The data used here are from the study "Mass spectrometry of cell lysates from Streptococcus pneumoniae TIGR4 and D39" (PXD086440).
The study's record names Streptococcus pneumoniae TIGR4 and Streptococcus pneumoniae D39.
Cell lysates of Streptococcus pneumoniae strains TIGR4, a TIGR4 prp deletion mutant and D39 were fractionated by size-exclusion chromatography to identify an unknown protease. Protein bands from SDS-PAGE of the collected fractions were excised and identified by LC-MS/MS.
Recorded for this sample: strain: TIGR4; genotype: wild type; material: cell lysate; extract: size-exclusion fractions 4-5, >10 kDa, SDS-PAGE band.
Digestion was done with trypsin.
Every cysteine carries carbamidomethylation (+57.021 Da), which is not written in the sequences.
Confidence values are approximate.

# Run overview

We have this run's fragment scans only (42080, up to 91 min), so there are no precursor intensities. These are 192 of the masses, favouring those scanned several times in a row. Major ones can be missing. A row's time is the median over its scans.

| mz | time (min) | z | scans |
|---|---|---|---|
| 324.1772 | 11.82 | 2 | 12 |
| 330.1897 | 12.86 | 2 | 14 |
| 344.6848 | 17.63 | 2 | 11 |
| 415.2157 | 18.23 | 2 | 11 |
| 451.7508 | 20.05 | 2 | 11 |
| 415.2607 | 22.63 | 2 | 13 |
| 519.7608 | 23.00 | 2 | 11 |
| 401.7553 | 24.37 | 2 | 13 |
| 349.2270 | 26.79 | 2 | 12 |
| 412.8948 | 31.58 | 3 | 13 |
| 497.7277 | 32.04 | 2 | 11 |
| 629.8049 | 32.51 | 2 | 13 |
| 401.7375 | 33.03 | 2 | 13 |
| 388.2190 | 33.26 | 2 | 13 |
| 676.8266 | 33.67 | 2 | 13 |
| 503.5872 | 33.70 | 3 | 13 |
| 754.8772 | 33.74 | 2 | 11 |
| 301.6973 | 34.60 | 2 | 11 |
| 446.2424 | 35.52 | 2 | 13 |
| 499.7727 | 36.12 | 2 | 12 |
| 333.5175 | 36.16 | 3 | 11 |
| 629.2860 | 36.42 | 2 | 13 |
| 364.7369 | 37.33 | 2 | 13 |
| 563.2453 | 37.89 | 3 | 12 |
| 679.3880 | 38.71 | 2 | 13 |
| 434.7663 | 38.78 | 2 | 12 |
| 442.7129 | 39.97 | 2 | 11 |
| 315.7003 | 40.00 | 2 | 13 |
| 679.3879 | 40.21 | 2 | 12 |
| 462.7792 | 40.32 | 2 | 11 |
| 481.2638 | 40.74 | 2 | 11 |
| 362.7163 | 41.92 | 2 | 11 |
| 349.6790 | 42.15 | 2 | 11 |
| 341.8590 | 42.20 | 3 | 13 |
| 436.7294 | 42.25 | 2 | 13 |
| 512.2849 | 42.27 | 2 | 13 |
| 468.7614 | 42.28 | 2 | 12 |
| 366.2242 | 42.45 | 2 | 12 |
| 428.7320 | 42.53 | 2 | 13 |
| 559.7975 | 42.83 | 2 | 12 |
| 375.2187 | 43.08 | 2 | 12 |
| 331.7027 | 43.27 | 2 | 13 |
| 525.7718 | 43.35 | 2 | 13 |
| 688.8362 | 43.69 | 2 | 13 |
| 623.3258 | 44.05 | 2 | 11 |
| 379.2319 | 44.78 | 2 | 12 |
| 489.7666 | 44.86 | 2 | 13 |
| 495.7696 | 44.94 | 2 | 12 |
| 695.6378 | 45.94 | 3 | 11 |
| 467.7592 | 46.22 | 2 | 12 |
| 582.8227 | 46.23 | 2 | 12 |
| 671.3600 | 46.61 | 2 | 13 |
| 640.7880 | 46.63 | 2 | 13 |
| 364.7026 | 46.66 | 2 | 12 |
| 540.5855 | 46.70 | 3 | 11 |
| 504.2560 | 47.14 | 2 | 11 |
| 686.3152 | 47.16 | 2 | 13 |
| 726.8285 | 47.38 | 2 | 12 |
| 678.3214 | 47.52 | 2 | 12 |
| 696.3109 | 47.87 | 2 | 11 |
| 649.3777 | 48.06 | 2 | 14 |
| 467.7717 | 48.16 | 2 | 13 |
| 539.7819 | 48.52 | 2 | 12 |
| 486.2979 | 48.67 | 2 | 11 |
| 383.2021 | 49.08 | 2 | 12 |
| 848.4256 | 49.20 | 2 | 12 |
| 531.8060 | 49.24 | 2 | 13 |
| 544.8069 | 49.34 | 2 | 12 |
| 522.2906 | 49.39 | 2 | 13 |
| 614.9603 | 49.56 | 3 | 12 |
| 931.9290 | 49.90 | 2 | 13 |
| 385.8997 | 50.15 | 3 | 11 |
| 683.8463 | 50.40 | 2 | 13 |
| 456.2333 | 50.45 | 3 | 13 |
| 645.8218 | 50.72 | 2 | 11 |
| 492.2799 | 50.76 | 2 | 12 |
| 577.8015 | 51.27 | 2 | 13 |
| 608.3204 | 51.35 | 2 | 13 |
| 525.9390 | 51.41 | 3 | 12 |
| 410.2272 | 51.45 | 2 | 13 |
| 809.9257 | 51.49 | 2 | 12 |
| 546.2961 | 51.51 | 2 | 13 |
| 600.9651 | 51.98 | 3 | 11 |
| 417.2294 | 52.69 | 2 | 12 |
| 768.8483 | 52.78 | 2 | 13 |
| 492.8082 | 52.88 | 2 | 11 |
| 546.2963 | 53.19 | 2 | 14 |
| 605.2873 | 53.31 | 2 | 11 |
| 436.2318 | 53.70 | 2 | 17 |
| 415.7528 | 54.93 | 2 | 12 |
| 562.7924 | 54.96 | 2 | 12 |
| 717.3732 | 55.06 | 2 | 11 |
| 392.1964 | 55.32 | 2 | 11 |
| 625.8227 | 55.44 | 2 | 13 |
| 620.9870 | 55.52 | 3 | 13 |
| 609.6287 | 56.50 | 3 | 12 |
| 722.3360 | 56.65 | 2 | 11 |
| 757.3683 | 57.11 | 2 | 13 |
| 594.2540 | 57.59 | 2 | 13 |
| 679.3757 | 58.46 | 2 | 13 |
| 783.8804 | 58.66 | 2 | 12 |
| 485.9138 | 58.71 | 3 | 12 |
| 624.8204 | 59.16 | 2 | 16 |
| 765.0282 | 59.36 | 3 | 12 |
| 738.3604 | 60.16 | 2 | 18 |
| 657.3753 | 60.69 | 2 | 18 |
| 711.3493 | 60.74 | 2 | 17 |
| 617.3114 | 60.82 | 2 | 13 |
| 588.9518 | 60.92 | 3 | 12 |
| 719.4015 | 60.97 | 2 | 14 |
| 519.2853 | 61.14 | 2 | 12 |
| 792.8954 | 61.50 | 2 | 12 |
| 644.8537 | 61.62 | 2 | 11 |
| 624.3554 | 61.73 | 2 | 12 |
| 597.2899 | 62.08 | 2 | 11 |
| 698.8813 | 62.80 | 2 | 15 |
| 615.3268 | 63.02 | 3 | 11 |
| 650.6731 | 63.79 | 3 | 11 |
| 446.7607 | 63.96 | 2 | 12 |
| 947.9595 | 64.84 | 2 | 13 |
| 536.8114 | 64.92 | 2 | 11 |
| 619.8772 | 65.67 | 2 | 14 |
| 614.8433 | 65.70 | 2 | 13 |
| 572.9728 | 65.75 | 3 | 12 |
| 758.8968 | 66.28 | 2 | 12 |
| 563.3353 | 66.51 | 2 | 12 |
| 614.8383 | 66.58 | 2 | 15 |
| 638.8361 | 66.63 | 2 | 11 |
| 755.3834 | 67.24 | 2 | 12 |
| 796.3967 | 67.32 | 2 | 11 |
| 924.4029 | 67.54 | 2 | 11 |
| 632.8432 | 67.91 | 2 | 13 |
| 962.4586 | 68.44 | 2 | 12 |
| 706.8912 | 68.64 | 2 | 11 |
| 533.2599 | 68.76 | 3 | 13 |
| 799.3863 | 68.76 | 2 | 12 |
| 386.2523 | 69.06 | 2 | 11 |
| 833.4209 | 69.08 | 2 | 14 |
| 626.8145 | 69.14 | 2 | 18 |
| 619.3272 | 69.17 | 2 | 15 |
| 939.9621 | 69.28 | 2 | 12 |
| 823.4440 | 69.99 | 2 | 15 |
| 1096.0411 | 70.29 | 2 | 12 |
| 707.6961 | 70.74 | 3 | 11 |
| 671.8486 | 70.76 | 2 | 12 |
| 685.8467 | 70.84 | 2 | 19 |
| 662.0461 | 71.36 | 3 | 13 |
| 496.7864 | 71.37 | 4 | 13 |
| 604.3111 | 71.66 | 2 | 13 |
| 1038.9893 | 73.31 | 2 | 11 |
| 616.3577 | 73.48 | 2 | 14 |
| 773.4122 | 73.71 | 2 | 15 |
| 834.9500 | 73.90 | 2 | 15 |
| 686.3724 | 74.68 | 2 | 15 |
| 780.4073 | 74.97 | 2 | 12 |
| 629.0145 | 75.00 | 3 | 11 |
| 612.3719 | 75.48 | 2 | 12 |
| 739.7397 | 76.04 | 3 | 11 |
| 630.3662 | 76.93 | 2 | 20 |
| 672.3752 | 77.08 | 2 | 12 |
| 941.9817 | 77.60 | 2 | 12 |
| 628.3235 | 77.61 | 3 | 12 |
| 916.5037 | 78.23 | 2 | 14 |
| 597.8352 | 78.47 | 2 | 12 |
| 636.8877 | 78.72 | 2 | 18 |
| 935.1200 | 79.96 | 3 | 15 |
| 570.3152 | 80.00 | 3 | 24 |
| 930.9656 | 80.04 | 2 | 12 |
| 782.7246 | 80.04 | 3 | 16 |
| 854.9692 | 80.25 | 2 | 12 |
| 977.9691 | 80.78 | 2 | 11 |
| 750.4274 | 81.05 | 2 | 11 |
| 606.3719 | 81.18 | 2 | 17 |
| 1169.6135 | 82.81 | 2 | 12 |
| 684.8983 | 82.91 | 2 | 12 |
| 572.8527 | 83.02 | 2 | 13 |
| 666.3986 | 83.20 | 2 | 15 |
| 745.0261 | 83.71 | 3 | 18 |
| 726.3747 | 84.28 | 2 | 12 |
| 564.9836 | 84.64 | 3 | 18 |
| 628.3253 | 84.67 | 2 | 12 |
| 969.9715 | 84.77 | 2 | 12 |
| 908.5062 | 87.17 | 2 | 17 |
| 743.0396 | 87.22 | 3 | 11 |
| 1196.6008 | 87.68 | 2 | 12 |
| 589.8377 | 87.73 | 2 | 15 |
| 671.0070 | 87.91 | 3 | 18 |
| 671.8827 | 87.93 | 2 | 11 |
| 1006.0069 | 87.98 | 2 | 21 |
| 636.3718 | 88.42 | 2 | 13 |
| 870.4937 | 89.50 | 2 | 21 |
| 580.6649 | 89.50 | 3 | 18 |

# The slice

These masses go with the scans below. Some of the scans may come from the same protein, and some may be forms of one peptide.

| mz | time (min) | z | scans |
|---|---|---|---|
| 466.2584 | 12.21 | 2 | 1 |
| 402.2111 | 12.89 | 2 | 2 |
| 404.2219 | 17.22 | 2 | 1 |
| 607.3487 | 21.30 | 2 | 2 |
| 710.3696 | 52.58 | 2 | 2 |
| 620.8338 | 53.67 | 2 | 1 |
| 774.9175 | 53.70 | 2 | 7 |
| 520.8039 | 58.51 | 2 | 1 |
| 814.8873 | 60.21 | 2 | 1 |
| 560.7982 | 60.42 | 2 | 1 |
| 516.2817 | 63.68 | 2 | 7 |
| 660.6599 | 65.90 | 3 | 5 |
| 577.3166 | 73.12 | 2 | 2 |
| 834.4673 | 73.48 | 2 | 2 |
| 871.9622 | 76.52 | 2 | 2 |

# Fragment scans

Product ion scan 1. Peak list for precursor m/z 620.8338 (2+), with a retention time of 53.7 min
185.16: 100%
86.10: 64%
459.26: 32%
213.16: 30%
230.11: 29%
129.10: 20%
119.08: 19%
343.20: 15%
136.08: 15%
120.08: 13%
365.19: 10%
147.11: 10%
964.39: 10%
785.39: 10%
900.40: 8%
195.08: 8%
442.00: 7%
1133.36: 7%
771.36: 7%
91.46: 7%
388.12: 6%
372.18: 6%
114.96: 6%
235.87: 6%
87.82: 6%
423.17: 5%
Assigned peaks:
m/z 86.10: imm(L/I)
m/z 459.26: y4+
m/z 230.11: b2+
m/z 129.10: y1-H2O+
m/z 343.20: b3+
m/z 136.08: imm(Y)
m/z 147.11: y1+
m/z 785.39: y6+
Proposed peptide: TQLIYYPSQK
Confidence in the match: 0.99
Alternative assignments: none
From: Choline binding protein PcpA (pcpA, A0A0H2ZN79)

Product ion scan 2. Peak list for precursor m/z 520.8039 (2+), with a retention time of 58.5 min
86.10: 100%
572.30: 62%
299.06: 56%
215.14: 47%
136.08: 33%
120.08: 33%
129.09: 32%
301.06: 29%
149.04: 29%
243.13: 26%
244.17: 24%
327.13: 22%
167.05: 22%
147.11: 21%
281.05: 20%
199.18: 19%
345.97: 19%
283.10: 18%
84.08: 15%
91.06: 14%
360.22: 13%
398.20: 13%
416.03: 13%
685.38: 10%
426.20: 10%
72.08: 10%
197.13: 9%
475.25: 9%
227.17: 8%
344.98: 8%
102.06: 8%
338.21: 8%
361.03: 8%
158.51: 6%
Assigned peaks:
m/z 86.10: imm(L/I)
m/z 572.30: y5+
m/z 215.14: a2+
m/z 243.13: b2+
m/z 327.13: internal PDN
m/z 147.11: y1+
m/z 84.08: imm(K-NH3)
m/z 360.22: y3+
m/z 685.38: y6+
m/z 426.20: internal PDNV
m/z 72.08: imm(V)
m/z 475.25: y4+
m/z 102.06: a1+
m/z 338.21: b3-H2O+
Proposed peptide: ELILPDNVK
Confidence in the match: 0.99
Alternative assignments: none
From: Choline binding protein PcpA (pcpA, A0A0H2ZN79)

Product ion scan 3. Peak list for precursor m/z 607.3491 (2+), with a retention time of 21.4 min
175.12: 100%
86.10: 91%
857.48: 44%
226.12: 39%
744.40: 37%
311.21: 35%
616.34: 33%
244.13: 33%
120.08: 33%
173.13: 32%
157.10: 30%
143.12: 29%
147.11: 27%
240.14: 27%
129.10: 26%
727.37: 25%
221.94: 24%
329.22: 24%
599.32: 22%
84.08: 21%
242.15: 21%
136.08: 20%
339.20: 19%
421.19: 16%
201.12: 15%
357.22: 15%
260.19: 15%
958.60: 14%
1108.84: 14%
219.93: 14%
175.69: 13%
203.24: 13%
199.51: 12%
Assigned peaks:
m/z 86.10: imm(L/I)
m/z 857.48: y7+
m/z 226.12: b3-H2O+
m/z 744.40: y6+
m/z 616.34: y5+
m/z 244.13: b3+
m/z 173.13: internal SI-CO
m/z 157.10: b2+
m/z 147.11: y1+
m/z 129.10: a2+
m/z 727.37: y6-NH3+
m/z 329.22: a4+
m/z 84.08: imm(K-NH3)
m/z 242.15: internal IQ
m/z 339.20: b4-H2O+
m/z 201.12: internal SI
m/z 357.22: b4+
m/z 260.19: y2+
Proposed peptide: VGSIIQQNNIK
Confidence in the match: 0.99
Alternative assignments: none
From: Choline binding protein PcpA (pcpA, A0A0H2ZN79)

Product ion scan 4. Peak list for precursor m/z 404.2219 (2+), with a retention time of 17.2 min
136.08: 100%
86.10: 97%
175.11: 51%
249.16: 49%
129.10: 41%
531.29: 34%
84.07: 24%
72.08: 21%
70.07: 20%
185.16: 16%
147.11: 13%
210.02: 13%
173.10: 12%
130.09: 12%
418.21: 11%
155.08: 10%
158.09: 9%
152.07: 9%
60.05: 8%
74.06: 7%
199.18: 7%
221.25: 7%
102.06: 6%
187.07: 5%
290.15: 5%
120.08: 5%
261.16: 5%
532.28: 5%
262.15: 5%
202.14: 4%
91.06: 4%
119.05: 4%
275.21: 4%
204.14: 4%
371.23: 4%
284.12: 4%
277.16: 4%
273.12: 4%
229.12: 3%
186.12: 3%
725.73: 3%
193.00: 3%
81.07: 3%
Assigned peaks: no ion series assigned
Proposed peptide: unknown

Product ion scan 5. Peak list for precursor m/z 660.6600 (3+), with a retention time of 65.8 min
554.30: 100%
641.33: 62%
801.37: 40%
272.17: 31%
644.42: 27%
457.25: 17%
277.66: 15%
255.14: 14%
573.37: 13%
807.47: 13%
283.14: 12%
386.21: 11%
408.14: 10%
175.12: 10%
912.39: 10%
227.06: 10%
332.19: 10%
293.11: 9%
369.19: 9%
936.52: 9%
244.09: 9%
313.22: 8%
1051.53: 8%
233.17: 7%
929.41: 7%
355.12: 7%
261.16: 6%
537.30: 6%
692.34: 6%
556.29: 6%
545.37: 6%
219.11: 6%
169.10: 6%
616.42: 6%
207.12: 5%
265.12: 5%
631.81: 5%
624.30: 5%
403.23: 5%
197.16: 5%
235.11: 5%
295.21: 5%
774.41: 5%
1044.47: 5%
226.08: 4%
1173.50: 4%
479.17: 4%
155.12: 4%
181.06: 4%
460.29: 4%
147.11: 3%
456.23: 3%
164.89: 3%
Assigned peaks:
m/z 554.30: y5+
m/z 641.33: y6+
m/z 801.37: y7+
m/z 272.17: y2+
m/z 644.42: b6+
m/z 457.25: y4+
m/z 277.66: y5++
m/z 255.14: y2-NH3+
m/z 573.37: b5+
m/z 807.47: b7+
m/z 283.14: internal PAN
m/z 386.21: y3+
m/z 408.14: internal YED
m/z 175.12: y1+
m/z 912.39: y8-NH3+
m/z 332.19: internal LAF
m/z 293.11: internal YE
m/z 369.19: y3-NH3+
m/z 936.52: b8+
m/z 244.09: internal DQ
m/z 313.22: b3+
m/z 1051.53: b9+
m/z 233.17: internal FL-CO
m/z 929.41: y8+
m/z 261.16: internal FL
m/z 219.11: internal AF
m/z 169.10: internal PA
m/z 265.12: internal YE-CO
m/z 624.30: y6-NH3+
m/z 235.11: internal AY
m/z 295.21: b3-H2O+
m/z 1044.47: y9+
m/z 1173.50: y10+
m/z 460.29: b4+
Proposed peptide: KLAFLAYEDQCSPANPR
Confidence in the match: 0.99
Alternative assignments: none
From: a variant or close relative of Aldehyde-alcohol dehydrogenase (adhE, A0A0H2ZM56)

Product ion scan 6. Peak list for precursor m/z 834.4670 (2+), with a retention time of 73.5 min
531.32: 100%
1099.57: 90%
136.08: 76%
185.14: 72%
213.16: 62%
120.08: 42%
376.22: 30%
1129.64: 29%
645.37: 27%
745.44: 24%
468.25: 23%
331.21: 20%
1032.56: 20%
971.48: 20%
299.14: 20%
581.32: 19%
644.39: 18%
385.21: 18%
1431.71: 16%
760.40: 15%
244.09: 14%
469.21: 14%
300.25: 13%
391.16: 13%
Assigned peaks:
m/z 531.32: y5+
m/z 136.08: imm(Y)
m/z 213.16: b2+
m/z 376.22: b3+
m/z 1129.64: y11+
m/z 745.44: y7+
m/z 644.39: y6+
Proposed peptide: IVYYPSSITIPSSIK
Confidence in the match: 0.90
Alternative assignments: none
From: Choline binding protein PcpA (pcpA, A0A0H2ZN79)

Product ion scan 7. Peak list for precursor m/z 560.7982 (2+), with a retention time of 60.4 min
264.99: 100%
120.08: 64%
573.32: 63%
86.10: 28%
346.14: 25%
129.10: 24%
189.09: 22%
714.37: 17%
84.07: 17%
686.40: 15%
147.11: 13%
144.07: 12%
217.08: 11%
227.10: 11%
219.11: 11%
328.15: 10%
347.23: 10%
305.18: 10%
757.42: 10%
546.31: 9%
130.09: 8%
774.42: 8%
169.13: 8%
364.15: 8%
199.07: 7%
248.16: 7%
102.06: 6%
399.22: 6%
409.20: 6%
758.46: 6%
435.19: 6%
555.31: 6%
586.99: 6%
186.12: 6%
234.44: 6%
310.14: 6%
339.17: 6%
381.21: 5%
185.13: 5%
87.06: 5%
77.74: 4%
Assigned peaks:
m/z 120.08: imm(F)
m/z 573.32: y5+
m/z 86.10: imm(L/I)
m/z 346.14: b3-H2O+
m/z 129.10: y1-H2O+
m/z 189.09: a2+
m/z 686.40: y6+
m/z 147.11: y1+
m/z 217.08: b2+
m/z 227.10: internal PE
m/z 219.11: internal FA
m/z 328.15: internal PET
m/z 347.23: y3+
m/z 130.09: y1-NH3+
m/z 364.15: b3+
m/z 199.07: b2-H2O+
m/z 102.06: imm(E)
m/z 435.19: b4+
m/z 555.31: y5-H2O+
m/z 310.14: internal PET-H2O
m/z 185.13: internal AI
Proposed peptide: DTFAIPETVK
Confidence in the match: 0.99
Alternative assignments: none
From: Choline binding protein PcpA (pcpA, A0A0H2ZN79)

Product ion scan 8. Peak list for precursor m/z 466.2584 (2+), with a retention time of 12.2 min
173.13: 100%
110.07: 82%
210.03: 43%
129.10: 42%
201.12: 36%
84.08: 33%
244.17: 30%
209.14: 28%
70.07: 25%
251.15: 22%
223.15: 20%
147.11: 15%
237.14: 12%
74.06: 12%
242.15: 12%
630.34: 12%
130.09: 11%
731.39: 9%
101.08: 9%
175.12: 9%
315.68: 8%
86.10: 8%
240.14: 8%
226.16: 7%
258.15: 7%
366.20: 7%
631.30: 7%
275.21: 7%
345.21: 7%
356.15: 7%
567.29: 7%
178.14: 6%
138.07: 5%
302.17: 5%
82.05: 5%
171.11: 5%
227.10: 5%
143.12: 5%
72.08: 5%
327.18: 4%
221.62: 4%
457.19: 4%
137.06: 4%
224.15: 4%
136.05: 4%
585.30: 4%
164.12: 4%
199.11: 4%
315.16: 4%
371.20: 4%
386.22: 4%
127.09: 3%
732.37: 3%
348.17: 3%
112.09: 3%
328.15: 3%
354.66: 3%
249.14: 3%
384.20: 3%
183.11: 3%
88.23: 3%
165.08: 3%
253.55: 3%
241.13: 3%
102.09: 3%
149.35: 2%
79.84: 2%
Assigned peaks:
m/z 173.13: a2+
m/z 129.10: y1-H2O+
m/z 201.12: b2+
m/z 70.07: imm(P)
m/z 147.11: y1+
m/z 74.06: a1+
m/z 630.34: y5+
m/z 731.39: y6+
m/z 315.68: y5++
m/z 258.15: y4-H2O++
m/z 366.20: y6++
m/z 275.21: y2+
m/z 356.15: internal PEE
m/z 302.17: b3+
m/z 72.08: imm(V)
m/z 457.19: internal TPEE
m/z 328.15: internal TPE
m/z 384.20: b7-H2O++
m/z 183.11: b2-H2O+
Proposed peptide: TVTPEEKK
Confidence in the match: 0.75
Alternative assignments: none
From: Aldehyde-alcohol dehydrogenase (adhE, A0A0H2ZM56), if the peptide is right

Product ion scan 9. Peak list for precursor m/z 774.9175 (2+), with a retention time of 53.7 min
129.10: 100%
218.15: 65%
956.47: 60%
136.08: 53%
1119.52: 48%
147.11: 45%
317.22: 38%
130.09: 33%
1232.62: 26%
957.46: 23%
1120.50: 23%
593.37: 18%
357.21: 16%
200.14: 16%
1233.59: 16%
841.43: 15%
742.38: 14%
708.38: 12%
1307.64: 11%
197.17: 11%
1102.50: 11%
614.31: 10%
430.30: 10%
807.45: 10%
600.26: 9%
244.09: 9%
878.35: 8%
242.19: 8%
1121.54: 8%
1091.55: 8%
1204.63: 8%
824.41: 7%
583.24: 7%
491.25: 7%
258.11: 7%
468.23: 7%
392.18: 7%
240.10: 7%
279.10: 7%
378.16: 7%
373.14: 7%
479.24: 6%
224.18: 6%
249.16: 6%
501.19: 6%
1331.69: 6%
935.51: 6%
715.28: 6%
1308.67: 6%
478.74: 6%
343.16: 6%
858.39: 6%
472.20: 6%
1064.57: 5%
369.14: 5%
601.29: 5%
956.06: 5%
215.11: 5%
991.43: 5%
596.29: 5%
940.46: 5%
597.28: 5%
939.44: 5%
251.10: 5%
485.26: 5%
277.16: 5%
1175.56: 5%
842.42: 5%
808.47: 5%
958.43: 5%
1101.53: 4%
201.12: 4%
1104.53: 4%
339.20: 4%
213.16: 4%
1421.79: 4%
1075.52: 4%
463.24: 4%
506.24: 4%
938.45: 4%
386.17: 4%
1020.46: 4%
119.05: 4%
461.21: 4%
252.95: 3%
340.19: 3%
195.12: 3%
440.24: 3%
Assigned peaks:
m/z 129.10: y1-H2O+
m/z 218.15: y2+
m/z 956.47: b8+
m/z 136.08: imm(Y)
m/z 1119.52: b9+
m/z 147.11: y1+
m/z 317.22: y3+
m/z 130.09: y1-NH3+
m/z 1232.62: b10+
m/z 593.37: y5+
m/z 357.21: b3+
m/z 200.14: y2-H2O+
m/z 841.43: b7+
m/z 742.38: b6+
m/z 708.38: y6+
m/z 1307.64: y11+
m/z 1102.50: b9-NH3+
m/z 614.31: b5+
m/z 430.30: y4+
m/z 807.45: y7+
m/z 244.09: internal DQ
m/z 242.19: b2+
m/z 824.41: b7-NH3+
m/z 258.11: internal QE
m/z 392.18: internal DYI
m/z 240.10: internal QE-H2O
m/z 279.10: internal DY
m/z 378.16: internal VDY
m/z 373.14: internal DQE
m/z 479.24: b8++ M+1
m/z 224.18: b2-H2O+
m/z 249.16: internal YI-CO
m/z 1331.69: b11+
m/z 935.51: y8+
m/z 478.74: b8++
m/z 343.16: internal QVD
m/z 472.20: internal EQVD
m/z 1064.57: y9+
m/z 596.29: b5-H2O+
m/z 597.28: b5-NH3+
m/z 939.44: b8-NH3+
m/z 277.16: internal YI
m/z 1101.53: b9-H2O+
m/z 201.12: y2-NH3+
m/z 339.20: b3-H2O+
m/z 213.16: internal IV
m/z 938.45: b8-H2O+
m/z 386.17: internal QEQ
m/z 340.19: b3-NH3+
Proposed peptide: KLDQEQVDYIVAK
Confidence in the match: 0.99
Alternative assignments: none
From: Aldehyde-alcohol dehydrogenase (adhE, A0A0H2ZM56) (or a close relative)

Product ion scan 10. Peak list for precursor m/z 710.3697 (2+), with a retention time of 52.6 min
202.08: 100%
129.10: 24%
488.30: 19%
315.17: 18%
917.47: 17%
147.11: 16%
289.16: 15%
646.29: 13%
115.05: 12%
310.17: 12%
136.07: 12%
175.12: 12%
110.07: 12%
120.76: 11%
Assigned peaks:
m/z 202.08: b2+
m/z 129.10: y1-H2O+
m/z 488.30: y4+
m/z 315.17: b3+
m/z 147.11: y1+
Proposed peptide: SNLSTSNDIIVEK
Confidence in the match: 0.90
Alternative assignments: none
From: Choline binding protein PcpA (pcpA, A0A0H2ZN79)

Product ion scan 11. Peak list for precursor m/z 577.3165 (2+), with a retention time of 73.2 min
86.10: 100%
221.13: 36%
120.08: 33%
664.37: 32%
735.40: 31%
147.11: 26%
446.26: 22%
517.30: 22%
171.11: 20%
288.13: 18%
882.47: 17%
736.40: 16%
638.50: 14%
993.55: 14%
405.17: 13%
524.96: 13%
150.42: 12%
Assigned peaks:
m/z 86.10: imm(L/I)
m/z 120.08: imm(F)
m/z 664.37: y6+
m/z 735.40: y7+
m/z 147.11: y1+
m/z 446.26: y4+
m/z 517.30: y5+
m/z 171.11: b2+
m/z 882.47: y8+
Proposed peptide: IGTFAFADAIK
Confidence in the match: 0.99
Alternative assignments: none
From: Choline binding protein PcpA (pcpA, A0A0H2ZN79)

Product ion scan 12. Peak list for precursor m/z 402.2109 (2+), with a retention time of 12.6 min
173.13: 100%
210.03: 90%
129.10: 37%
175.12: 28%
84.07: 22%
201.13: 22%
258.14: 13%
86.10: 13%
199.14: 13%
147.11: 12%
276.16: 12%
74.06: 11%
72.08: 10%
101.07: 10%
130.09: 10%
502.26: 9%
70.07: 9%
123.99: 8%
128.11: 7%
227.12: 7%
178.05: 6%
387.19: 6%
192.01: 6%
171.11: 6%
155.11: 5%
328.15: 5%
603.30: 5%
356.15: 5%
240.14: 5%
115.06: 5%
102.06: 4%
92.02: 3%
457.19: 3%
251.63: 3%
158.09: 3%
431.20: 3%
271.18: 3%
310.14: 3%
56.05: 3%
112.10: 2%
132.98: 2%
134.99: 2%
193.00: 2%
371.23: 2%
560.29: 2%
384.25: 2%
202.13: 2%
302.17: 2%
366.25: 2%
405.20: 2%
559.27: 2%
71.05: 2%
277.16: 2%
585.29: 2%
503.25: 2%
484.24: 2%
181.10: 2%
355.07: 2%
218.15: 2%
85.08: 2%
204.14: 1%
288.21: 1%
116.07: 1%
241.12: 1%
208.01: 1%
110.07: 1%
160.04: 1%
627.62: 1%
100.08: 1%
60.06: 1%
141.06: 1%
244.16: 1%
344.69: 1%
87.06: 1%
Assigned peaks:
m/z 173.13: a2+
m/z 201.13: b2+
m/z 258.14: y2-H2O+
m/z 147.11: y1+
m/z 276.16: y2+
m/z 74.06: a1+
m/z 72.08: imm(V)
m/z 502.26: y4+
m/z 70.07: imm(P)
m/z 387.19: y3-H2O+
m/z 328.15: internal TPE
m/z 603.30: y5+
m/z 356.15: internal PEE
m/z 102.06: imm(E)
m/z 457.19: internal TPEE
m/z 251.63: y4++
m/z 310.14: internal TPE-H2O
m/z 302.17: b3+
m/z 405.20: y3+
m/z 585.29: y5-H2O+
m/z 484.24: y4-H2O+
Proposed peptide: TVTPEEK
Confidence in the match: 0.99
Alternative assignments: none
From: Aldehyde-alcohol dehydrogenase (adhE, A0A0H2ZM56)

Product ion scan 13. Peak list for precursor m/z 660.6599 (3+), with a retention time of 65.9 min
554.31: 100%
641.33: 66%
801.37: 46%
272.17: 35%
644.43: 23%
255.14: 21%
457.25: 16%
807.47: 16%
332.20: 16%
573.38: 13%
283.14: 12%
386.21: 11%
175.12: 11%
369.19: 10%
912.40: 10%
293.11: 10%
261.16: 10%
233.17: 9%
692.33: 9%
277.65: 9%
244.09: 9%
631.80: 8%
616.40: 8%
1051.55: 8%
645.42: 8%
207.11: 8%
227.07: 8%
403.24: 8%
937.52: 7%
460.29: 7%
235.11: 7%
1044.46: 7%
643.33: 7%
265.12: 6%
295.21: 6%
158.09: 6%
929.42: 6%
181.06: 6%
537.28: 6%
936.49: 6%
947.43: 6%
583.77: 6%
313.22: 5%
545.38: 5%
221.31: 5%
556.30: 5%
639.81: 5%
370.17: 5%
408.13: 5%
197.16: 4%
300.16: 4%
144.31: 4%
The same precursor as scan 5 and at about the same time. Recurring here: that scan's y3+, y4+, y5+, y5++, y6+, y7+, y8+ and y9+.
Assigned peaks:
m/z 554.31: y5+
m/z 641.33: y6+
m/z 801.37: y7+
m/z 272.17: y2+
m/z 644.43: b6+
m/z 255.14: y2-NH3+
m/z 457.25: y4+
m/z 807.47: b7+
m/z 332.20: internal LAF
m/z 573.38: b5+
m/z 283.14: internal PAN
m/z 386.21: y3+
m/z 175.12: y1+
m/z 369.19: y3-NH3+
m/z 912.40: y8-NH3+
m/z 293.11: internal YE
m/z 261.16: internal FL
m/z 233.17: internal FL-CO
m/z 277.65: y5++
m/z 1051.55: b9+
m/z 207.11: internal AY-CO
m/z 403.24: internal AFLA
m/z 460.29: b4+
m/z 235.11: internal AY
m/z 1044.46: y9+
m/z 295.21: b3-H2O+
m/z 158.09: y1-NH3+
m/z 929.42: y8+
m/z 537.28: y5-NH3+
m/z 313.22: b3+
m/z 545.38: a5+
Proposed peptide: KLAFLAYEDQCSPANPR
Confidence in the match: 0.99
Alternative assignments: none
From: a variant or close relative of Aldehyde-alcohol dehydrogenase (adhE, A0A0H2ZM56)

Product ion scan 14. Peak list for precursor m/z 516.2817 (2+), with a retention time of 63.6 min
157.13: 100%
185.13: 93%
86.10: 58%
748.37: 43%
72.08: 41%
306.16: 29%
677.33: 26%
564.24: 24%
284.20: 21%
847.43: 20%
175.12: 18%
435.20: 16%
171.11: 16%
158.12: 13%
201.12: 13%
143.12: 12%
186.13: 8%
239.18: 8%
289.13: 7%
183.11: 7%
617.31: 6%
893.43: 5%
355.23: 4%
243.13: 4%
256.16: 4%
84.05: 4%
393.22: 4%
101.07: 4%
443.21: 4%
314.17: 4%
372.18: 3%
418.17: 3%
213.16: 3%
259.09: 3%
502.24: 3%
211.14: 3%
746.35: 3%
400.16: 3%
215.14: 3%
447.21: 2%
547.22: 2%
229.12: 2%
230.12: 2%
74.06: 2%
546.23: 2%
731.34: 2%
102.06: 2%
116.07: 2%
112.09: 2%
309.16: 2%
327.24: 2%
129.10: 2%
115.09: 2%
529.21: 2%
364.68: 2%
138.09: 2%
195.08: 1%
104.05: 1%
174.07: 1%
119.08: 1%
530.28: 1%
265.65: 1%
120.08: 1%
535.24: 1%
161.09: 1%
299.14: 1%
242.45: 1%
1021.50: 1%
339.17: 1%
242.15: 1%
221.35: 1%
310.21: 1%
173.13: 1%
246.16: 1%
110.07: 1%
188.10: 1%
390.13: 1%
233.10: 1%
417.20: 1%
Assigned peaks:
m/z 157.13: a2+
m/z 86.10: imm(L/I)
m/z 748.37: y6+
m/z 72.08: imm(V)
m/z 306.16: y2+
m/z 677.33: y5+
m/z 564.24: y4+
m/z 284.20: b3+
m/z 847.43: y7+
m/z 175.12: y1+
m/z 435.20: y3+
m/z 289.13: y2-NH3+
m/z 355.23: b4+
m/z 243.13: internal LE
m/z 314.17: internal ALE
m/z 372.18: internal LEE
m/z 418.17: y3-NH3+
m/z 213.16: internal LV
m/z 259.09: internal EE
m/z 215.14: internal LE-CO
m/z 547.22: y4-NH3+
m/z 546.23: y4-H2O+
m/z 731.34: y6-NH3+
m/z 102.06: imm(E)
m/z 112.09: imm(R-NH3)
m/z 327.24: a4+
m/z 104.05: imm(M)
m/z 339.17: y5++
m/z 390.13: internal EEM
Proposed peptide: ALVALEEMR
Confidence in the match: 0.99
Alternative assignments: none
From: Aldehyde-alcohol dehydrogenase (adhE, A0A0H2ZM56)

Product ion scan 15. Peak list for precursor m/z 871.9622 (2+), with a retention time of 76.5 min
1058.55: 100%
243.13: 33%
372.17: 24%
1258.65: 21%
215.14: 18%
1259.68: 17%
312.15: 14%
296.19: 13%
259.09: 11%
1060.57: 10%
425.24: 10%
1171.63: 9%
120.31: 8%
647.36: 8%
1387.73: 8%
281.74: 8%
Assigned peaks:
m/z 1058.55: y9+
m/z 243.13: b2+
m/z 372.17: b3+
m/z 1258.65: y11+
m/z 215.14: a2+
m/z 259.09: internal EE
m/z 1171.63: y10+
Proposed peptide: LEEISLPNSLETIER
Confidence in the match: 0.90
Alternative assignments: none
From: Choline binding protein PcpA (pcpA, A0A0H2ZN79)

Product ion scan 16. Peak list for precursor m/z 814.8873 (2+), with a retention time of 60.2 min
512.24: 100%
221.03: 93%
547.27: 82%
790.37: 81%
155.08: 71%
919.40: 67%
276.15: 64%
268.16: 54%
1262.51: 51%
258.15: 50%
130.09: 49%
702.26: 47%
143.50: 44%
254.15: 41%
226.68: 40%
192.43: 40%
Assigned peaks:
m/z 512.24: internal PGLED
m/z 547.27: y5+
m/z 919.40: y9+
m/z 276.15: y2+
m/z 258.15: y2-H2O+
m/z 130.09: y1-NH3+
m/z 254.15: b3+
Proposed peptide: VPGLEDVEAGDGVDEK
Confidence in the match: 0.90
Alternative assignments: none
From: Adhesion lipoprotein (lmb, A0A0H2ZN35)

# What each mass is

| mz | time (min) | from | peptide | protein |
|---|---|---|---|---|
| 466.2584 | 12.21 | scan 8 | TVTPEEKK (uncertain) | adhE, if the peptide is right |
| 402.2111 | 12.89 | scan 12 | TVTPEEK | adhE |
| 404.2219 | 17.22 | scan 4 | unassigned | - |
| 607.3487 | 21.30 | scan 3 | VGSIIQQNNIK | pcpA |
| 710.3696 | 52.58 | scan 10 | SNLSTSNDIIVEK | pcpA |
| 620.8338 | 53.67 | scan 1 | TQLIYYPSQK | pcpA |
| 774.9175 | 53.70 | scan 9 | KLDQEQVDYIVAK | adhE (or a close relative) |
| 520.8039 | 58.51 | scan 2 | ELILPDNVK | pcpA |
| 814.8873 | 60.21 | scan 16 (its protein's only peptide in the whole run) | VPGLEDVEAGDGVDEK | lmb (rests on one peptide) |
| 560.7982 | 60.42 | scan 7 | DTFAIPETVK | pcpA |
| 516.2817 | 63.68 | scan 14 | ALVALEEMR | adhE |
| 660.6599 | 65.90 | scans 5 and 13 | KLAFLAYEDQCSPANPR | a variant or close relative of adhE |
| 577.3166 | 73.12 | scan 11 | IGTFAFADAIK | pcpA |
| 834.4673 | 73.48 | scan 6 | IVYYPSSITIPSSIK | pcpA |
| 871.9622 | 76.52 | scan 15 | LEEISLPNSLETIER | pcpA |

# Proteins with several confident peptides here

- Scans 1, 2, 3, 6, 7, 10, 11 and 15: 8 peptides of Choline binding protein PcpA (pcpA, A0A0H2ZN79). These scans cover residues 40-50, 116-130, 262-271, 308-333, 344-352, 405-414 and 428-440 of its 680 residues.
- Scans 5, 9, 12, 13 and 14: 4 peptides of Aldehyde-alcohol dehydrogenase (adhE, A0A0H2ZM56) or of its close relatives. Scan 8 may belong here too.